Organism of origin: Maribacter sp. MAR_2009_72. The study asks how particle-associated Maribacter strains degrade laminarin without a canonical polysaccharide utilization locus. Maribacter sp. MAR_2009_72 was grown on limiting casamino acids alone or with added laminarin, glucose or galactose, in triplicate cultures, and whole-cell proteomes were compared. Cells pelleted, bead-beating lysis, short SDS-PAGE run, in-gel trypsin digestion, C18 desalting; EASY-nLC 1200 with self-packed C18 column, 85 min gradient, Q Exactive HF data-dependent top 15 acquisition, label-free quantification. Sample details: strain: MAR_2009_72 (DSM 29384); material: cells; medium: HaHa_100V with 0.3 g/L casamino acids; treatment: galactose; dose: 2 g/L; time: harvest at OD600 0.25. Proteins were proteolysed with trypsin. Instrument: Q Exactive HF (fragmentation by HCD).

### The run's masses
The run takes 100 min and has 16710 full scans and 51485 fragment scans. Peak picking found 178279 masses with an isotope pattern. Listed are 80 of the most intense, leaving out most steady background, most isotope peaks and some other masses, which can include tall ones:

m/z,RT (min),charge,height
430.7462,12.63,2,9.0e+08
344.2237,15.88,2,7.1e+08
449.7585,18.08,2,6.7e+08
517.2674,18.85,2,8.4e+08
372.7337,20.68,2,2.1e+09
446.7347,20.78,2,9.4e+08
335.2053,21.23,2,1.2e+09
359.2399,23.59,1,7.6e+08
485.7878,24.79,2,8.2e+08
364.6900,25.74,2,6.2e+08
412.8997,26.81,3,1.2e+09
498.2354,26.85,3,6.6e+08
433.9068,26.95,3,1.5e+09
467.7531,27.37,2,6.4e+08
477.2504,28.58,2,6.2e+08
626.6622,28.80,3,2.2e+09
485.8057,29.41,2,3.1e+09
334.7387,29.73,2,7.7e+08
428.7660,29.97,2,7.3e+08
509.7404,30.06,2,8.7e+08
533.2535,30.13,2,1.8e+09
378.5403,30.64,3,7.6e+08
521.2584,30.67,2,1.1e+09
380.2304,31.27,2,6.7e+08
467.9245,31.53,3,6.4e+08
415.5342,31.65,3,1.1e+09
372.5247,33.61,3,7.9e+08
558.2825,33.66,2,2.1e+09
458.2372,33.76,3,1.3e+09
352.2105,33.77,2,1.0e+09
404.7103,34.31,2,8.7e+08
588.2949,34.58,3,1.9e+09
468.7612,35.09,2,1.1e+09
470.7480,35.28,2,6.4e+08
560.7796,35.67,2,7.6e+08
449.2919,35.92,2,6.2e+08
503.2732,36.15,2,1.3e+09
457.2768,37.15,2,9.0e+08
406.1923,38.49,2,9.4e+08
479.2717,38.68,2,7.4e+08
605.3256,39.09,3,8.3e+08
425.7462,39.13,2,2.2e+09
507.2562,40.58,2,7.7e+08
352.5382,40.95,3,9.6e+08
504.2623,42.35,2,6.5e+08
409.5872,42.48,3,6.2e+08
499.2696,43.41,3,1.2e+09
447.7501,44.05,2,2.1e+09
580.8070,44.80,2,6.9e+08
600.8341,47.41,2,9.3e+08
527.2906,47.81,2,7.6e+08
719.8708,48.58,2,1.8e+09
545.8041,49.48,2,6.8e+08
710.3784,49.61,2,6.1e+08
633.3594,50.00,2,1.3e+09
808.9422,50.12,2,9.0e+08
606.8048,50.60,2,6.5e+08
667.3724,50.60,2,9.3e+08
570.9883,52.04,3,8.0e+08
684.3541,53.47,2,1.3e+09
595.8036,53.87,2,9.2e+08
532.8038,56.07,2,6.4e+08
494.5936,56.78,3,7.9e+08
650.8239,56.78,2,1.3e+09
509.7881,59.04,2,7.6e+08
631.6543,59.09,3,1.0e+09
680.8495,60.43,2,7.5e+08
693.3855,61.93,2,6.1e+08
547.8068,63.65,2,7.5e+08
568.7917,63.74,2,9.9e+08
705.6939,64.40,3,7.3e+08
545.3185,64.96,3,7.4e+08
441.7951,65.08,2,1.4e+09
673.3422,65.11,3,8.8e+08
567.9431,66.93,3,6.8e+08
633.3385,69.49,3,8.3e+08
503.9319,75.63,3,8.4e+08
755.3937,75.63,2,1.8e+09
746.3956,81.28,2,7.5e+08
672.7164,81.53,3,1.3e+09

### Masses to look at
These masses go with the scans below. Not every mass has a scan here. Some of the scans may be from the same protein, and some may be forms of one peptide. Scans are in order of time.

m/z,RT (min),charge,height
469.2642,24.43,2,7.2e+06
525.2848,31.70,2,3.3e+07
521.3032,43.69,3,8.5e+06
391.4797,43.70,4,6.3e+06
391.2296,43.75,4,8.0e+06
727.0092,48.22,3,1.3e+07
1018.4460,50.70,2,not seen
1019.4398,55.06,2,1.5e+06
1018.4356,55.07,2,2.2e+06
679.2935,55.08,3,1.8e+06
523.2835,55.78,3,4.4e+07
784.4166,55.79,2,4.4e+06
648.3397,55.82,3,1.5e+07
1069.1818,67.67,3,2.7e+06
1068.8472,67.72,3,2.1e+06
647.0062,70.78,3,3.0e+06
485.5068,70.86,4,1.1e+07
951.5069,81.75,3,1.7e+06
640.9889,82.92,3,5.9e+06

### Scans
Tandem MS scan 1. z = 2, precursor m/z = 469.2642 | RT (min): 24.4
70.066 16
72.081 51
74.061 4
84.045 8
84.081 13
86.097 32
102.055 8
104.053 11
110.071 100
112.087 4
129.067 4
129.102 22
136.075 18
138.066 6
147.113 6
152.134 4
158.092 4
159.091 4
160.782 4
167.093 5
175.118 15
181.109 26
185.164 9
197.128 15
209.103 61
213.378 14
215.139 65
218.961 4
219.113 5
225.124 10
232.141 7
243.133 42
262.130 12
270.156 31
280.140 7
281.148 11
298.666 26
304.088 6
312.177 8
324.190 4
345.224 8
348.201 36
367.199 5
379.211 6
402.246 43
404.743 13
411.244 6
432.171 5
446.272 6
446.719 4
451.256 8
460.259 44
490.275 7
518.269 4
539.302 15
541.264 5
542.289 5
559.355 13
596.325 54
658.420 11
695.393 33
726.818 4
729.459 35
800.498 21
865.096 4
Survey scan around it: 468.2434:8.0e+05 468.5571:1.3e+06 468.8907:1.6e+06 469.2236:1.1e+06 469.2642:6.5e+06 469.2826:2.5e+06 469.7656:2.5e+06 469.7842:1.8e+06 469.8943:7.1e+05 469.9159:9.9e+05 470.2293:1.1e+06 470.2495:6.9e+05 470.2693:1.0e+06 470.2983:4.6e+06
Best match: ELVGHGLGR, very strong
From: Methionine aminopeptidase (map, A0ABY0U1E1, Maribacter dokdonensis)
Assignments: 72.08 immonium V; 84.05 immonium E-H2O; 86.10 immonium L/I; 102.06 a1; 110.07 immonium H; 112.09 immonium R-NH3; 158.09 y1-NH3; 175.12 y1; 215.14 a2; 225.12 b2-H2O; 232.14 y2; 243.13 b2; 270.16 y5(2+); 298.67 y6(2+); 324.19 b3-H2O; 345.22 y3; 348.20 y7(2+); 402.25 y4; 404.74 y8(2+); 460.26 precursor-H2O(2+); 518.27 b5-H2O; 539.30 y5; 596.33 y6; 695.39 y7
Likely co-fragmented peptide: HAAVLALSR [z=2] - 209.10 b2; 280.14 b3; 379.21 b4; 446.27 y4; 559.36 y5; 658.42 y6; 729.46 y7; 800.50 y8

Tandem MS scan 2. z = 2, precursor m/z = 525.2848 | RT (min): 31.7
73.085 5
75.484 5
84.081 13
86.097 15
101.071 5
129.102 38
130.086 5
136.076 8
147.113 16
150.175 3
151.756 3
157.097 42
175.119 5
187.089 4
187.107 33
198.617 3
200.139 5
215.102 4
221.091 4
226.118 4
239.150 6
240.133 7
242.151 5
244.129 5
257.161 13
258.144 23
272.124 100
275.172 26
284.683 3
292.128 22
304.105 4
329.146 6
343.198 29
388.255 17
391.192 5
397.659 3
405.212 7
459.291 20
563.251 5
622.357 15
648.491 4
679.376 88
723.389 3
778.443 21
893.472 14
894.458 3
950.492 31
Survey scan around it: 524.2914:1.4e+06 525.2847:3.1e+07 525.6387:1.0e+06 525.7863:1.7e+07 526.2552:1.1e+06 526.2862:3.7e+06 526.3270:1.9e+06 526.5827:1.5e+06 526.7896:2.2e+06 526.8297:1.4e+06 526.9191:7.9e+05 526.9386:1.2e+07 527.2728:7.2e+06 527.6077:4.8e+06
Best match: VGDVGYAIQK, very strong
From: Methionine aminopeptidase (map, A0ABY0U1E1, Maribacter dokdonensis)
Assignments: 84.08 immonium K-NH3; 86.10 immonium L/I; 101.07 immonium Q; 129.10 a2; 130.09 y1-NH3; 136.08 immonium Y; 147.11 y1; 157.10 b2; 187.11 DV-CO internal; 215.10 DV internal; 221.09 GY internal; 242.15 IQ internal; 244.13 a3; 257.16 y2-H2O; 258.14 y2-NH3; 272.12 b3; 275.17 y2; 292.13 GYA internal; 329.15 GDVG internal; 388.26 y3; 405.21 GYAI internal; 459.29 y4; 622.36 y5; 679.38 y6; 778.44 y7; 893.47 y8; 950.49 y9

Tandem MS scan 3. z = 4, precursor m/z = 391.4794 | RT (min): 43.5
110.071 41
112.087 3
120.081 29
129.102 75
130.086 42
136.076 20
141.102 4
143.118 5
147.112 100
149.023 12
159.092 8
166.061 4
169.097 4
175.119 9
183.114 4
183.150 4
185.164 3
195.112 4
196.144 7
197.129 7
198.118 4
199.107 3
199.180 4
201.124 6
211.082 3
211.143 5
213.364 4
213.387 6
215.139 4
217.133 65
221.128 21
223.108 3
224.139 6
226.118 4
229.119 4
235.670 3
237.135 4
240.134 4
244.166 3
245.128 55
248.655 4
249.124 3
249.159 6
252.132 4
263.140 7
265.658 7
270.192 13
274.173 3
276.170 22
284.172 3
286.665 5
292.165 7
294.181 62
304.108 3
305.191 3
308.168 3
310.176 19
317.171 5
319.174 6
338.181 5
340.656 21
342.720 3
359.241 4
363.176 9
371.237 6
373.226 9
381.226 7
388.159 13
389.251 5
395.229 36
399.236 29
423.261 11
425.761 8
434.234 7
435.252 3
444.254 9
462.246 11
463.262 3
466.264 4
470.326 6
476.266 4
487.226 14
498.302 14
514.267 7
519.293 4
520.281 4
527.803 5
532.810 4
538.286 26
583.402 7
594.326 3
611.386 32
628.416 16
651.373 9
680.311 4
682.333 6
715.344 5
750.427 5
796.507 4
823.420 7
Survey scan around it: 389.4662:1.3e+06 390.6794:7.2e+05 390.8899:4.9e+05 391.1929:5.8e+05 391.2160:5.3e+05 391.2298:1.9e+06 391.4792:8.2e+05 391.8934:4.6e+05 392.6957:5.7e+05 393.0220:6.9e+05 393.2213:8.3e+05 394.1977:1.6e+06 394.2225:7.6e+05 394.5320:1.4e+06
Best match: RLEVLKEEGITFK selected as M+1, very strong
Assignments: 112.09 immonium R-NH3; 120.08 immonium F; 129.10 y1-H2O; 130.09 y1-NH3; 147.11 y1; 198.12 y3(2+); 270.19 b2; 276.17 y2-H2O; 294.18 y2; 371.24 a3; 381.23 b3-H2O; 395.23 y3; 399.24 b3; 425.76 b7-H2O(2+); 476.27 y8(2+); 498.30 b4; 527.80 b9(2+); 611.39 b5; 823.42 y7

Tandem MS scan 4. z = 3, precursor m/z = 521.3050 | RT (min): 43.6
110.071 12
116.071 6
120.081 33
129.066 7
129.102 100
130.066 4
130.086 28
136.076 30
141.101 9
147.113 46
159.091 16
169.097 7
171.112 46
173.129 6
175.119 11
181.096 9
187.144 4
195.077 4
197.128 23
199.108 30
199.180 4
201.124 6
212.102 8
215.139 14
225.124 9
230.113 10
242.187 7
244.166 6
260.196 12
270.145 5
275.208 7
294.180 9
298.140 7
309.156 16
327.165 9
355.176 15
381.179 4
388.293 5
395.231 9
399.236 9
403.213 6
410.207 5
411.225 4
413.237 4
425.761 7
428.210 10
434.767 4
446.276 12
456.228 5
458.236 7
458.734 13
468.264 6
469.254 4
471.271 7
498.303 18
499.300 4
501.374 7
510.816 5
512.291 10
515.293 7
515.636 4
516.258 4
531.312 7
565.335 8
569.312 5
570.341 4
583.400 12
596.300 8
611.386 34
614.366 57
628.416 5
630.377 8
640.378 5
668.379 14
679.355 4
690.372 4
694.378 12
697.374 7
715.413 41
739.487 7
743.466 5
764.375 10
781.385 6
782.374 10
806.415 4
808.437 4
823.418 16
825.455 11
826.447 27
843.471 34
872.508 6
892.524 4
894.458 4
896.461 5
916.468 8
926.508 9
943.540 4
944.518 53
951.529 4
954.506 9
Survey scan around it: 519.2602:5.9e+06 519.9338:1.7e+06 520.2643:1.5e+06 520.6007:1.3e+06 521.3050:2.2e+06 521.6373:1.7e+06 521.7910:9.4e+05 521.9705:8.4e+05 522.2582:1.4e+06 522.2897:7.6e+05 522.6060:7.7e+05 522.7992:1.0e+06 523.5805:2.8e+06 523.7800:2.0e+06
Best match: RLEVLKEEGITFK, very strong
Assignments: 120.08 immonium F; 129.10 y1-H2O; 130.09 y1-NH3; 147.11 y1; 294.18 y2; 395.23 y3; 399.24 b3; 403.21 y7-H2O(2+); 425.76 b7-H2O(2+); 434.77 b7(2+); 498.30 b4; 515.29 precursor-H2O(3+); 515.64 precursor-NH3(3+); 565.34 y5; 611.39 b5; 694.38 y6; 739.49 b6; 823.42 y7; 951.53 y8

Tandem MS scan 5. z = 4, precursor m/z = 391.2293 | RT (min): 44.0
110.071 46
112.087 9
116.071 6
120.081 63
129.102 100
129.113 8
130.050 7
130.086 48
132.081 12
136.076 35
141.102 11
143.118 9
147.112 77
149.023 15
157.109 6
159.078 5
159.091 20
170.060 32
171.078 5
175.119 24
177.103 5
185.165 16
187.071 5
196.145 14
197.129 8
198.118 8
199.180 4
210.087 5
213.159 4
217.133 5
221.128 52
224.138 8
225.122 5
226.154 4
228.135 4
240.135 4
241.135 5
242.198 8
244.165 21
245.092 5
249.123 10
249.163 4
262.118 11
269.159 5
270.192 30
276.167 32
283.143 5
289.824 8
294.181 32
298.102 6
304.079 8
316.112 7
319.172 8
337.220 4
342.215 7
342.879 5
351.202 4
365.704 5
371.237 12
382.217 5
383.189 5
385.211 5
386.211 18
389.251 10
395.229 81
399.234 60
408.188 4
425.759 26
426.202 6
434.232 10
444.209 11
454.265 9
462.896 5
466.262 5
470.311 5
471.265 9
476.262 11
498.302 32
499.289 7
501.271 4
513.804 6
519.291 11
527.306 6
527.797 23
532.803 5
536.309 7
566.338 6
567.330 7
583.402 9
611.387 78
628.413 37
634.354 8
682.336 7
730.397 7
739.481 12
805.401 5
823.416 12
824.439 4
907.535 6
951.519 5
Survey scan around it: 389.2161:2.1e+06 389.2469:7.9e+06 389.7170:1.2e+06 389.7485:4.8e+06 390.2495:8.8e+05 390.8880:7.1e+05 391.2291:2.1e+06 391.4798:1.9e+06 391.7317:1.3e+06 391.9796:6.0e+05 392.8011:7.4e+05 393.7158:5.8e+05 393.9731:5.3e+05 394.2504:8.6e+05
The same neutral mass as scan 4, in a different charge state and at about the same time. Recurring here: scan 4's b4, b5, b6, y1, y2, y3, y7 and y8.
Best match: RLEVLKEEGITFK, very strong
Assignments: 112.09 immonium R-NH3; 120.08 immonium F; 129.10 y1-H2O; 129.11 a1; 130.09 y1-NH3; 147.11 y1; 159.08 EG-CO internal; 185.17 VL-CO internal; 187.07 EG internal; 198.12 y3(2+); 213.16 VL internal; 221.13 TF-CO internal; 242.20 a2; 249.12 TF internal; 270.19 b2; 294.18 y2; 298.10 EEG-H2O internal; 316.11 EEG internal; 371.24 a3; 395.23 y3; 399.23 b3; 425.76 b7-H2O(2+); 444.21 KEEG internal; 470.31 a4; 476.26 y8(2+); 498.30 b4; 499.29 b8(2+); 527.80 b9(2+); 532.80 y9(2+); 611.39 b5; 739.48 b6; 805.40 y7-H2O; 823.42 y7; 951.52 y8

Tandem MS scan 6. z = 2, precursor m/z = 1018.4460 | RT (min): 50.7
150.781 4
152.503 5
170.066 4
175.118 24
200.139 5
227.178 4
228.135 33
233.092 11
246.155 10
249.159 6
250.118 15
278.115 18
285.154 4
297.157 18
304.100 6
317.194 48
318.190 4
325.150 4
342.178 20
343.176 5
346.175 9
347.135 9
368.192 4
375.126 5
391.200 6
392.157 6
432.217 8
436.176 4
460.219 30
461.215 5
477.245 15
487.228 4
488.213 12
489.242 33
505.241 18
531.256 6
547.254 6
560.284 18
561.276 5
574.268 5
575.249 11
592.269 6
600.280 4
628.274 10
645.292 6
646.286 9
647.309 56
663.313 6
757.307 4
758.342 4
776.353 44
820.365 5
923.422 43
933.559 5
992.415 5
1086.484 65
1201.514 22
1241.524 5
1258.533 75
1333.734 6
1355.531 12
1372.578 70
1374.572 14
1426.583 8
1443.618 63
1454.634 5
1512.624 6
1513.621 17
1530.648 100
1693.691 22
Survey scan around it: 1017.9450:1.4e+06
Best match: GGLNYSANGDYFESAGDAAR selected as M+1, very strong
Assignments: 175.12 y1; 200.14 a3; 228.14 b3; 246.16 y2; 250.12 NY-CO internal; 278.12 NY internal; 285.15 GLN internal; 317.19 y3; 325.15 b4-NH3; 342.18 b4; 391.20 LNY internal; 432.22 y4; 477.25 a5; 487.23 b5-H2O; 488.21 b5-NH3; 489.24 y5; 505.24 b5; 560.28 y6; 574.27 b6-H2O; 575.25 b6-NH3; 592.27 b6; 645.29 b7-H2O; 646.29 b7-NH3; 647.31 y7; 663.31 b7; 757.31 y15-NH3(2+); 758.34 y8-H2O; 776.35 y8; 923.42 y9; 1086.48 y10; 1201.51 y11; 1241.52 b12-H2O; 1258.53 y12; 1372.58 y13; 1426.58 y14-NH3; 1443.62 y14; 1512.62 y15-H2O; 1513.62 y15-NH3; 1530.65 y15; 1693.69 y16

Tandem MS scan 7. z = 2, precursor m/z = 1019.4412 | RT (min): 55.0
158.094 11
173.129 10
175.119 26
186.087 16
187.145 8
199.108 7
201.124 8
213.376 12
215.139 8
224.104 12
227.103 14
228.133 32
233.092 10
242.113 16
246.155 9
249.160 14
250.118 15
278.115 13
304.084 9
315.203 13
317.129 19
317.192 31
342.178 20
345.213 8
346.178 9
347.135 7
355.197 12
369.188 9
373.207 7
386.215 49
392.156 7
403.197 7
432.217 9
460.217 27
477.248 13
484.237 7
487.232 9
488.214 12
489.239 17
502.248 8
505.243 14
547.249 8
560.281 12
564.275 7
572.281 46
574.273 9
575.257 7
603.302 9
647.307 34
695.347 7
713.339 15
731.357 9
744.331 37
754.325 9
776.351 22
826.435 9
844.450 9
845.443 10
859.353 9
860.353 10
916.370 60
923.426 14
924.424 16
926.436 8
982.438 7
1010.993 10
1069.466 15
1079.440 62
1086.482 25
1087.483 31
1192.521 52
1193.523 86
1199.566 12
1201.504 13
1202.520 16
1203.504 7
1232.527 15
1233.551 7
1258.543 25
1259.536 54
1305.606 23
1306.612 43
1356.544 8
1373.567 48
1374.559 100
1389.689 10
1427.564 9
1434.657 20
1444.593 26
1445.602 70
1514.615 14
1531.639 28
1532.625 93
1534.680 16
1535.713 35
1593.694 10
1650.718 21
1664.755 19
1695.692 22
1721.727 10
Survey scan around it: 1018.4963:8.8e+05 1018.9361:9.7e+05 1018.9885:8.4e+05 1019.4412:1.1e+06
Best match: GGLNYSAN(deam)GDYFESAGDAAR selected as M+2, strong
Assignments: 158.09 y1-NH3; 175.12 y1; 228.13 b3; 246.16 y2; 317.19 y3; 342.18 b4; 432.22 y4; 487.23 b5-H2O; 488.21 b5-NH3; 489.24 y5; 505.24 b5; 560.28 y6; 574.27 b6-H2O; 575.26 b6-NH3; 647.31 y7; 776.35 y8; 923.43 y9; 924.42 y9 M+1; 1069.47 y10-NH3; 1086.48 y10; 1087.48 y10 M+1; 1201.50 y11; 1258.54 y12; 1259.54 y12 M+1; 1356.54 y13-NH3; 1373.57 y13; 1374.56 y13 M+1; 1427.56 y14-NH3; 1444.59 y14; 1445.60 y14 M+1; 1514.62 y15-NH3; 1531.64 y15

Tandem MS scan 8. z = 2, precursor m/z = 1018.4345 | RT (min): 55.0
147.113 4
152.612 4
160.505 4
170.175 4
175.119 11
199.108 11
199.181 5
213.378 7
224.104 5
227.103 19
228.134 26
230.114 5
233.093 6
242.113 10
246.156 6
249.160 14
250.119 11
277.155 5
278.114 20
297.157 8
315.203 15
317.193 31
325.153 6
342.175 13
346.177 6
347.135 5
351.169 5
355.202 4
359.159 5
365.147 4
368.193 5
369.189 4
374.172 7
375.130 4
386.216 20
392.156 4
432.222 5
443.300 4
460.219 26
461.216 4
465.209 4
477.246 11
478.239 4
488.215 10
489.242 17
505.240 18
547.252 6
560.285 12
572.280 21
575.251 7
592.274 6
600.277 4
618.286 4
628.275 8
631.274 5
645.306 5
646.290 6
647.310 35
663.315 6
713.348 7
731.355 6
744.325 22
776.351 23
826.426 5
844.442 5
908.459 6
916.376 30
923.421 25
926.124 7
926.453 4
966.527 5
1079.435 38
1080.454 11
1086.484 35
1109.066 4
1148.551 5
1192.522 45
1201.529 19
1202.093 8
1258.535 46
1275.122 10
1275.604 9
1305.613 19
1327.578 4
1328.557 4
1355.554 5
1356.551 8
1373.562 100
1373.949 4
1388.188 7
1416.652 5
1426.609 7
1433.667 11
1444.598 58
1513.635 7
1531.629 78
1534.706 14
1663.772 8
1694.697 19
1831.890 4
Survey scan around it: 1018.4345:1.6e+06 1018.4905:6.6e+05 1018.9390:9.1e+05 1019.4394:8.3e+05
Best match: GGLNYSAN(deam)GDYFESAGDAAR, very strong
Assignments: 175.12 y1; 228.13 b3; 246.16 y2; 250.12 NY-CO internal; 278.11 NY internal; 317.19 y3; 325.15 b4-NH3; 342.18 b4; 347.14 NYS-H2O internal; 365.15 NYS internal; 432.22 y4; 477.25 a5; 488.22 b5-NH3; 489.24 y5; 505.24 b5; 560.29 y6; 575.25 b6-NH3; 592.27 b6; 645.31 b7-H2O; 647.31 y7; 663.32 b7; 776.35 y8; 923.42 y9; 1086.48 y10; 1258.54 y12; 1355.55 y13-H2O; 1356.55 y13-H2O M+1; 1373.56 y13; 1444.60 y14; 1531.63 y15; 1694.70 y16

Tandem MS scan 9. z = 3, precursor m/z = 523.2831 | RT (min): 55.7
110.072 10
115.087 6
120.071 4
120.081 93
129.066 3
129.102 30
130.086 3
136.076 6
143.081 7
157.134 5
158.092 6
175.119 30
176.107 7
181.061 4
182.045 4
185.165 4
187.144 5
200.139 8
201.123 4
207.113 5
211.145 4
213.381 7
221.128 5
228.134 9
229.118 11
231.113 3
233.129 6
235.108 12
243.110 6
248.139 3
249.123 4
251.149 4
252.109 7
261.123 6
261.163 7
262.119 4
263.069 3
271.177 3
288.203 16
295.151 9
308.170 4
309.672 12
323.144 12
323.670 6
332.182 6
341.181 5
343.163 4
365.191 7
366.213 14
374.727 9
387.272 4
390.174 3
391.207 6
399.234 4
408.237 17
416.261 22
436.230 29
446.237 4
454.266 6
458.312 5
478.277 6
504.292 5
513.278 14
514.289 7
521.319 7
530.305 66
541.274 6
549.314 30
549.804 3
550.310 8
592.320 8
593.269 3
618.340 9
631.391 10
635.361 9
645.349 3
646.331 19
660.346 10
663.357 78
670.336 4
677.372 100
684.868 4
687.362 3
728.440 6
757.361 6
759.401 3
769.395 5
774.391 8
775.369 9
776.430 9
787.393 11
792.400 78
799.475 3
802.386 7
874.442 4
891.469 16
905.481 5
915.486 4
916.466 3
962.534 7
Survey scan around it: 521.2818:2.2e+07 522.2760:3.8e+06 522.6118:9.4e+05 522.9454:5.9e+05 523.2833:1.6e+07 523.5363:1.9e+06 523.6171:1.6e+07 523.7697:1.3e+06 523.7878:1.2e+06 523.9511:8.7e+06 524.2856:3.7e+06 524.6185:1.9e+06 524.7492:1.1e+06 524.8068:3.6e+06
Best match: AGGHLLNIDFNQLR, very strong
Assignments: 110.07 immonium H; 120.08 immonium F; 129.07 b2; 158.09 a3; 175.12 y1; 200.14 LN-CO internal; 201.12 ID-CO internal; 228.13 LN internal; 229.12 ID internal; 243.11 NQ internal; 251.15 HL internal; 252.11 GGH internal; 262.12 FN internal; 271.18 y2-NH3; 288.20 y2; 295.15 a4; 308.17 GHL internal; 323.14 b4; 323.67 b7-NH3(2+); 332.18 b7(2+); 343.16 NID internal; 365.19 GGHL internal; 390.17 FNQ internal; 399.23 y3-NH3; 408.24 a5; 416.26 y3; 436.23 b5; 446.24 b9(2+); 478.28 HLLN internal; 513.28 y4-NH3; 521.32 a6; 530.31 y4; 549.31 b6; 635.36 a7; 645.35 b7-H2O; 646.33 b7-NH3; 660.35 y5-NH3; 663.36 b7; 677.37 y5; 774.39 y6-H2O; 775.37 y6-NH3; 792.40 y6; 874.44 b9-NH3; 891.47 b9; 905.48 y7

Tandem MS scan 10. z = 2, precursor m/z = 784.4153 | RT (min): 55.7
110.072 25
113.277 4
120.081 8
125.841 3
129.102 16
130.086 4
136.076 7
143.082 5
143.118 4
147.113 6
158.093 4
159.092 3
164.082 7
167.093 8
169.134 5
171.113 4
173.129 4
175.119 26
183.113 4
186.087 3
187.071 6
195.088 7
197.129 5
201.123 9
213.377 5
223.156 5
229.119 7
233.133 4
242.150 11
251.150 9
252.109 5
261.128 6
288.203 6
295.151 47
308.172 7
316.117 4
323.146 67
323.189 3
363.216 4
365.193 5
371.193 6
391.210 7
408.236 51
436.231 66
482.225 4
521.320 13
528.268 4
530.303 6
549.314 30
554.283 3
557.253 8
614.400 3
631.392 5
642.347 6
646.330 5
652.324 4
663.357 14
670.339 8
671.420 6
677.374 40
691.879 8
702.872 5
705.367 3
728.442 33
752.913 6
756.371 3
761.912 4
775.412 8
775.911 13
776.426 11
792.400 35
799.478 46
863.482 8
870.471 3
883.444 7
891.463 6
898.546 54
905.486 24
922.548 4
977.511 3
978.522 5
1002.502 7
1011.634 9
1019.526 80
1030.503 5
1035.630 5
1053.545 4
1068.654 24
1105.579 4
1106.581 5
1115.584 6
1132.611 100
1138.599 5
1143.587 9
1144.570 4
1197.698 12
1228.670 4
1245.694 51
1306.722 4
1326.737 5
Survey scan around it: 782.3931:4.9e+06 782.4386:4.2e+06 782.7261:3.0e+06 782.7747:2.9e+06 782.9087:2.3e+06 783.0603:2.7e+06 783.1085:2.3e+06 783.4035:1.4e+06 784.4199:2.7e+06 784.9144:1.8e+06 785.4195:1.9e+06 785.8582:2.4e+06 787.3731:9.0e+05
The same neutral mass as scan 9, in a different charge state and at about the same time. Shared peaks include that scan's b7, b9, y1, y2, y4, y5, y6 and y7.
Best match: AGGHLLNIDFNQLR, strong
Assignments: 110.07 immonium H; 120.08 immonium F; 158.09 a3; 167.09 GH-CO internal; 175.12 y1; 186.09 b3; 195.09 GH internal; 201.12 ID-CO internal; 223.16 HL-CO internal; 229.12 ID internal; 242.15 QL internal; 251.15 HL internal; 252.11 GGH internal; 288.20 y2; 295.15 a4; 308.17 GHL internal; 323.15 b4; 365.19 GGHL internal; 408.24 a5; 436.23 b5; 521.32 a6; 530.30 y4; 549.31 b6; 646.33 b7-NH3; 663.36 b7; 677.37 y5; 691.88 y11(2+); 775.41 precursor-H2O(2+); 775.91 precursor-NH3(2+); 792.40 y6; 891.46 b9; 905.49 y7; 1002.50 y8-NH3; 1019.53 y8; 1115.58 y9-NH3; 1132.61 y9; 1228.67 y10-NH3; 1245.69 y10

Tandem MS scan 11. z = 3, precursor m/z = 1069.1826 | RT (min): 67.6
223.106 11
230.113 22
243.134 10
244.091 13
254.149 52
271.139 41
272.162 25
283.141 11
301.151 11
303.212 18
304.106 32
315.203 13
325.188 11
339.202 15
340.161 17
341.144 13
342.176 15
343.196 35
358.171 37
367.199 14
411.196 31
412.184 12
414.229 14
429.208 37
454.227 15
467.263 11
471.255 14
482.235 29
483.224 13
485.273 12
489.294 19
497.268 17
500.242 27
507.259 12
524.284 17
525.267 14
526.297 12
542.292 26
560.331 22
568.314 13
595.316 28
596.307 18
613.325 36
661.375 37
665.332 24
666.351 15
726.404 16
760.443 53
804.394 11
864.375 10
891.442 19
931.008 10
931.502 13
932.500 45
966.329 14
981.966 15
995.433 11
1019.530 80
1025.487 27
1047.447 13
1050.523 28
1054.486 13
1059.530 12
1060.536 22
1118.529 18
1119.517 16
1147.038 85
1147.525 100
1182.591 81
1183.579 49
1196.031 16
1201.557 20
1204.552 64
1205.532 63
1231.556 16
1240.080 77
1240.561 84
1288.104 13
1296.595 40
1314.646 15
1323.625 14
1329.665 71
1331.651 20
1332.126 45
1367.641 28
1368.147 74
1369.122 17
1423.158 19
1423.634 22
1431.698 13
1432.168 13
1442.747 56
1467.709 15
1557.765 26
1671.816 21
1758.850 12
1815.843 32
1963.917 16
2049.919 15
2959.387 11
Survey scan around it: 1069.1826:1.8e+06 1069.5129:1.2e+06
Best match: ISAAQAALAN(deam)GGESFGSNDIFYSGDVTAWRK selected as M+1, strong
Assignments: 230.11 SAA internal; 244.09 AN(deam)G internal; 254.15 b3-H2O; 271.14 AAQ internal; 272.16 b3; 303.21 y2; 315.20 a4; 325.19 b4-H2O; 342.18 AAQA internal; 343.20 b4; 358.17 SAAQ internal; 454.23 b5-NH3; 471.26 b5; 489.29 y3; 524.28 b6-H2O; 525.27 b6-NH3; 542.29 b6; 560.33 y4; 595.32 b7-H2O; 596.31 b7-NH3; 613.33 b7; 661.38 y5; 665.33 y11(2+); 726.40 b8; 760.44 y6; 932.50 y8; 981.97 y17(2+); 1019.53 y9; 1025.49 y18(2+); 1118.53 y20(2+); 1147.04 y21(2+); 1182.59 y10; 1196.03 y22-NH3(2+); 1204.55 y22(2+); 1231.56 y23-NH3(2+); 1240.08 y23(2+); 1288.10 y24-NH3(2+); 1296.60 y24(2+); 1323.63 y25-NH3(2+); 1329.67 y11; 1332.13 y25(2+); 1367.64 y26(2+); 1368.15 y26(2+) M+1; 1423.16 y27-NH3(2+); 1431.70 y27(2+); 1442.75 y12; 1557.77 y13; 1671.82 y14; 1758.85 y15; 1815.84 y16

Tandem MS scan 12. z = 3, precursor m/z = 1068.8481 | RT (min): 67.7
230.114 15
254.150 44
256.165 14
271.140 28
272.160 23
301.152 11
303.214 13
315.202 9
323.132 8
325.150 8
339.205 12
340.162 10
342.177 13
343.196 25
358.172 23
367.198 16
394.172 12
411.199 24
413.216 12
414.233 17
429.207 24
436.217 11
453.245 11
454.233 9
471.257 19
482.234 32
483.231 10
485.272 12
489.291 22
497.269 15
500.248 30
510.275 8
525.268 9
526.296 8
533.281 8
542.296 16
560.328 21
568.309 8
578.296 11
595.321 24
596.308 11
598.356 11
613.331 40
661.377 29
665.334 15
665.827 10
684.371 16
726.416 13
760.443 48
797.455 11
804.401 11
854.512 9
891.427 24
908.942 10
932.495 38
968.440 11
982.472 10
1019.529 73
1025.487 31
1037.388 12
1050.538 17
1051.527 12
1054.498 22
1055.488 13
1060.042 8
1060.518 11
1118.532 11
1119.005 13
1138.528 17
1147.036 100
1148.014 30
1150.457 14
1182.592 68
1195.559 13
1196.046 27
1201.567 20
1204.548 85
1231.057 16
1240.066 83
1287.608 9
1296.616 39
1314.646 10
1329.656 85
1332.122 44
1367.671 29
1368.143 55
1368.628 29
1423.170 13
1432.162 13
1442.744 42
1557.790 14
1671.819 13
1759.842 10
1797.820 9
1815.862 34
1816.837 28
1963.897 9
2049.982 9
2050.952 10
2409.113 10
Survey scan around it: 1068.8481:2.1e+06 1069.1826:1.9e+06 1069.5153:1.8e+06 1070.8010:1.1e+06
Best match: ISAAQAALAN(deam)GGESFGSNDIFYSGDVTAWRK, strong
Assignments: 230.11 SAA internal; 254.15 b3-H2O; 256.17 AAL internal; 271.14 AAQ internal; 272.16 b3; 303.21 y2; 315.20 a4; 342.18 AAQA internal; 343.20 b4; 358.17 SAAQ internal; 453.25 b5-H2O; 454.23 b5-NH3; 471.26 b5; 489.29 y3; 510.28 y9(2+); 525.27 b6-NH3; 542.30 b6; 560.33 y4; 595.32 b7-H2O; 596.31 b7-NH3; 613.33 b7; 661.38 y5; 665.33 y11(2+); 726.42 b8; 760.44 y6; 797.46 b9; 932.50 y8; 1019.53 y9; 1025.49 y18(2+); 1118.53 y20(2+); 1138.53 b13-NH3; 1147.04 y21(2+); 1182.59 y10; 1195.56 y22-H2O(2+); 1196.05 y22-NH3(2+); 1204.55 y22(2+); 1231.06 y23-H2O(2+); 1240.07 y23(2+); 1287.61 y24-H2O(2+); 1296.62 y24(2+); 1329.66 y11; 1332.12 y25(2+); 1423.17 y27-NH3(2+); 1442.74 y12; 1557.79 y13; 1671.82 y14; 1815.86 y16; 2049.98 y18

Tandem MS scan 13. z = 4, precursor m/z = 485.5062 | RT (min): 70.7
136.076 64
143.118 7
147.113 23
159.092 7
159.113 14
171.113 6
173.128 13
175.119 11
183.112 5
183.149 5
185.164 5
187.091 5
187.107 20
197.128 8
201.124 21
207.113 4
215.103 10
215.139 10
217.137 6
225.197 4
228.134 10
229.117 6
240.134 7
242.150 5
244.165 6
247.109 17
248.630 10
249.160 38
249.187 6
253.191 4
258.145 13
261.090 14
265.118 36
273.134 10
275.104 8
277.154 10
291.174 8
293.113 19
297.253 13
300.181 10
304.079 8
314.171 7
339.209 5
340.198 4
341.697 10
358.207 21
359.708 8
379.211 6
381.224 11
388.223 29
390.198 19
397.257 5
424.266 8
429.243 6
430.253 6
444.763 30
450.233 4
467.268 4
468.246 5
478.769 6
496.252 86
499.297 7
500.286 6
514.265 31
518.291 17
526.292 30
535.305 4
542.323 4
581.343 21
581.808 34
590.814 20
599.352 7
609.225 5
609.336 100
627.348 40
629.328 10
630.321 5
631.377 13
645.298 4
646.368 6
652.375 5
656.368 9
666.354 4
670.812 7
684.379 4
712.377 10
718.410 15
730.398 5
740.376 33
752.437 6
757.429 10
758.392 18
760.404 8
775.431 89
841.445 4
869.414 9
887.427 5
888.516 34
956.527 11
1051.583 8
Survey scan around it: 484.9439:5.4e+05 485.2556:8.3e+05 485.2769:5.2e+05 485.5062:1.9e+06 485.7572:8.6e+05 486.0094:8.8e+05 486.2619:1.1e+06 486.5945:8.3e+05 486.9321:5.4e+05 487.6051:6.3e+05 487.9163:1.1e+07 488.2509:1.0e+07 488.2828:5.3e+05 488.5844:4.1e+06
Best match: ELRDLMEYLGSLKNEK selected as M+1, very strong
Assignments: 136.08 immonium Y; 143.12 LG-CO internal; 147.11 y1; 171.11 LG internal; 173.13 SL-CO internal; 183.11 SL-H2O internal; 187.09 y3-NH3(2+); 201.12 SL internal; 215.14 a2; 229.12 DL internal; 248.63 b4-H2O(2+); 249.16 YL-CO internal; 258.15 y2-H2O; 261.09 ME internal; 265.12 EY-CO internal; 275.10 EY-H2O internal; 277.15 YL internal; 293.11 EY internal; 359.71 y6(2+); 379.21 y7-H2O(2+); 381.22 b3-H2O; 388.22 y7(2+); 390.20 y3; 444.76 y8(2+); 496.25 b4-H2O; 500.29 y4-H2O; 514.27 b4; 518.29 y4; 526.29 y9(2+); 581.81 y10-H2O(2+); 590.81 y10(2+); 599.35 a5; 609.34 b5-H2O; 627.35 b5; 631.38 y5; 718.41 y6; 740.38 b6-H2O; 757.43 y7-H2O; 758.39 b6; 775.43 y7; 869.41 b7-H2O; 887.43 b7; 888.52 y8; 1051.58 y9

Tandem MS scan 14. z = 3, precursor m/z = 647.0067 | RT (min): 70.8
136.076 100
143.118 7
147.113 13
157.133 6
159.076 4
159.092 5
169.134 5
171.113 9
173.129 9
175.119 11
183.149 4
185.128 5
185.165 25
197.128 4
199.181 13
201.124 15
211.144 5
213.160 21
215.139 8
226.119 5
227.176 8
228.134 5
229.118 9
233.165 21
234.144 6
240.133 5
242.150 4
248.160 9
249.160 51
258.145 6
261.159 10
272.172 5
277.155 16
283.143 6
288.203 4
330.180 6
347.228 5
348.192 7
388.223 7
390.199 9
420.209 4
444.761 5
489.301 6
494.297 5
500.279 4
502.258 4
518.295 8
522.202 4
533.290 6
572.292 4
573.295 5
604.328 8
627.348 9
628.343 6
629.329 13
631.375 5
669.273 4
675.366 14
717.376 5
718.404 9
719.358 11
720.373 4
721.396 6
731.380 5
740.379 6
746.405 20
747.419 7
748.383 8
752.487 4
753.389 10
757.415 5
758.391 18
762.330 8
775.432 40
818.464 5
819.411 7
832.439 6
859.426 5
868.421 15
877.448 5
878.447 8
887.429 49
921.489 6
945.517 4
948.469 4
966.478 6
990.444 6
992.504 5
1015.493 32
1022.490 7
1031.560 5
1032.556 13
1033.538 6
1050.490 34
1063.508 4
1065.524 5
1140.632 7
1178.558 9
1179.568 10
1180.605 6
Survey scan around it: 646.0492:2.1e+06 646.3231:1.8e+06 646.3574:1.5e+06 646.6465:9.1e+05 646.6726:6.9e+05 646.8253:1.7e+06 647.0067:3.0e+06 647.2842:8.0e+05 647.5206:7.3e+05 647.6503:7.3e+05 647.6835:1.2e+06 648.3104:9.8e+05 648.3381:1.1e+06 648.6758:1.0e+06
Best match: ELRDLMEYLGSLKNEK selected as M+1, very strong
Assignments: 136.08 immonium Y; 147.11 y1; 215.14 a2; 258.15 y2-H2O; 388.22 y7(2+); 390.20 y3; 444.76 y8(2+); 500.28 y4-H2O; 518.30 y4; 573.30 b9-H2O(2+); 627.35 b5; 631.38 y5; 718.40 y6; 740.38 b6-H2O; 757.42 y7-H2O; 758.39 b6; 775.43 y7; 887.43 b7; 1050.49 b8; 1180.61 y10

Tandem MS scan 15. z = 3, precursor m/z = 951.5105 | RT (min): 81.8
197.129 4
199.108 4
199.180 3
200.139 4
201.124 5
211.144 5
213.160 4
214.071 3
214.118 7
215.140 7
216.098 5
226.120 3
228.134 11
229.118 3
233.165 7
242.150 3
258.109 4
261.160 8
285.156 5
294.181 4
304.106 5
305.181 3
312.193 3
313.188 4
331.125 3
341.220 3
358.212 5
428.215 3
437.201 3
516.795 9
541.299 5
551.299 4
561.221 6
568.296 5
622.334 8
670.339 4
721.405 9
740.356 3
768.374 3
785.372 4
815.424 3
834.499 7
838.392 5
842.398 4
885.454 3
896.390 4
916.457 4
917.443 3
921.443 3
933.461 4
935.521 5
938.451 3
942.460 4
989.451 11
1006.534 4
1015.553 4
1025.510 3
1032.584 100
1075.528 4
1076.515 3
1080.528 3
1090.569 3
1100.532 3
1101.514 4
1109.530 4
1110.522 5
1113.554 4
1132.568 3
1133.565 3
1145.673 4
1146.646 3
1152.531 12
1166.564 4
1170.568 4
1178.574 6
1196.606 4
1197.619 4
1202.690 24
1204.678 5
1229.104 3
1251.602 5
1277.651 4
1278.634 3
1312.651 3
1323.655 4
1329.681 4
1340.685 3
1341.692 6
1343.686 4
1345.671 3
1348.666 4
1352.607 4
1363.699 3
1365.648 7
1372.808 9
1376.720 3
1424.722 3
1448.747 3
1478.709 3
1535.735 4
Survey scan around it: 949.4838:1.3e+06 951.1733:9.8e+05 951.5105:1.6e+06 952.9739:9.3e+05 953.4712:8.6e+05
Best match: IAQEVEDGFYVNLGIGIPTLVANYVR selected as M+2, very strong
Assignments: 197.13 TL-H2O internal; 199.11 PT internal; 200.14 NL-CO internal; 201.12 EV-CO internal; 211.14 IP internal; 213.16 LV internal; 214.12 VN internal; 215.14 TL internal; 228.13 NL internal; 229.12 EV internal; 258.11 QE internal; 285.16 NLG internal; 294.18 IPT-H2O internal; 312.19 IPT internal; 313.19 b3; 341.22 LGIG internal; 428.22 AQEV internal; 516.80 y9(2+); 541.30 b5; 551.30 y4; 622.33 y5; 670.34 b6; 721.41 y6; 785.37 b7; 834.50 y7; 842.40 b8; 935.52 y8; 989.45 b9; 1015.55 y9-NH3; 1032.58 y9; 1145.67 y10; 1152.53 b10; 1202.69 y11; 1251.60 b11; 1365.65 b12; 1372.81 y13; 1478.71 b13; 1535.74 b14

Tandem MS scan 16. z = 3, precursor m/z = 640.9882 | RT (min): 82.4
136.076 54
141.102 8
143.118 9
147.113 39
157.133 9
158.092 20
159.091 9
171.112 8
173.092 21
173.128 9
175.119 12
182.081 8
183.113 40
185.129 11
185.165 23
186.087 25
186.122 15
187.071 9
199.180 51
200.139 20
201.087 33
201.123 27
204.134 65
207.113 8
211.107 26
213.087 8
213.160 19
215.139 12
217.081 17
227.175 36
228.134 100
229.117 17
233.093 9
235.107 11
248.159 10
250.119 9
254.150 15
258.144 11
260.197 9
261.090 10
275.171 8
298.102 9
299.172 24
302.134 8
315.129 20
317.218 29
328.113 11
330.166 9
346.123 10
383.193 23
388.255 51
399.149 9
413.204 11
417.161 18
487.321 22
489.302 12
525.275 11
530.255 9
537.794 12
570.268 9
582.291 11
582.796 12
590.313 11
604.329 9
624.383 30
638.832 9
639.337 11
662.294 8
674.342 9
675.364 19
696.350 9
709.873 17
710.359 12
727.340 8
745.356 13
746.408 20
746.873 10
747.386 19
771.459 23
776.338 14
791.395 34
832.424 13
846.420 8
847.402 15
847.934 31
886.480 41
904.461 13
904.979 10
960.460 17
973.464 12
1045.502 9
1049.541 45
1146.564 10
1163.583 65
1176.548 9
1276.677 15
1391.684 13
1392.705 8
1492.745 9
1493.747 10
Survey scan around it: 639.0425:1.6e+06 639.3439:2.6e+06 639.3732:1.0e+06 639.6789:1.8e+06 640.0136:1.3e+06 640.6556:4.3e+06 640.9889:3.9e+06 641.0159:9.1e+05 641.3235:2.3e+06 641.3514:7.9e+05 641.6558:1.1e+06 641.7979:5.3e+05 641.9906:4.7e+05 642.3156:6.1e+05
Best match: none found

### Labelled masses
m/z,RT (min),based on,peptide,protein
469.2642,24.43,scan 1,ELVGHGLGR,map
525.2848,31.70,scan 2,VGDVGYAIQK,map
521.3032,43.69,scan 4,RLEVLKEEGITFK,-
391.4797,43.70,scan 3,RLEVLKEEGITFK selected as M+1,-
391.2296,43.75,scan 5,RLEVLKEEGITFK,-
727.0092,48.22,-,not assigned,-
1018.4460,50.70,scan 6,GGLNYSANGDYFESAGDAAR selected as M+1,-
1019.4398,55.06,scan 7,GGLNYSAN(deam)GDYFESAGDAAR selected as M+2,-
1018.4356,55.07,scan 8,GGLNYSAN(deam)GDYFESAGDAAR,-
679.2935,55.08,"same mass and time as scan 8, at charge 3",GGLNYSAN(deam)GDYFESAGDAAR,-
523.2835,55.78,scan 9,AGGHLLNIDFNQLR,-
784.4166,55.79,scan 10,AGGHLLNIDFNQLR,-
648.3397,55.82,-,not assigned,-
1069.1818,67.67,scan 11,ISAAQAALAN(deam)GGESFGSNDIFYSGDVTAWRK selected as M+1,-
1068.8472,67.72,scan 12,ISAAQAALAN(deam)GGESFGSNDIFYSGDVTAWRK,-
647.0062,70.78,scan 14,ELRDLMEYLGSLKNEK selected as M+1,-
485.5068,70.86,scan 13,ELRDLMEYLGSLKNEK selected as M+1,-
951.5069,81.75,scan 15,IAQEVEDGFYVNLGIGIPTLVANYVR selected as M+2,-
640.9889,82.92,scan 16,not assigned,-

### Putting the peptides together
- Scans 1 and 2: 2 peptides of Methionine aminopeptidase (map, A0ABY0U1E1, Maribacter dokdonensis). These scans cover residues 145-154 and 166-174 of its 274 residues.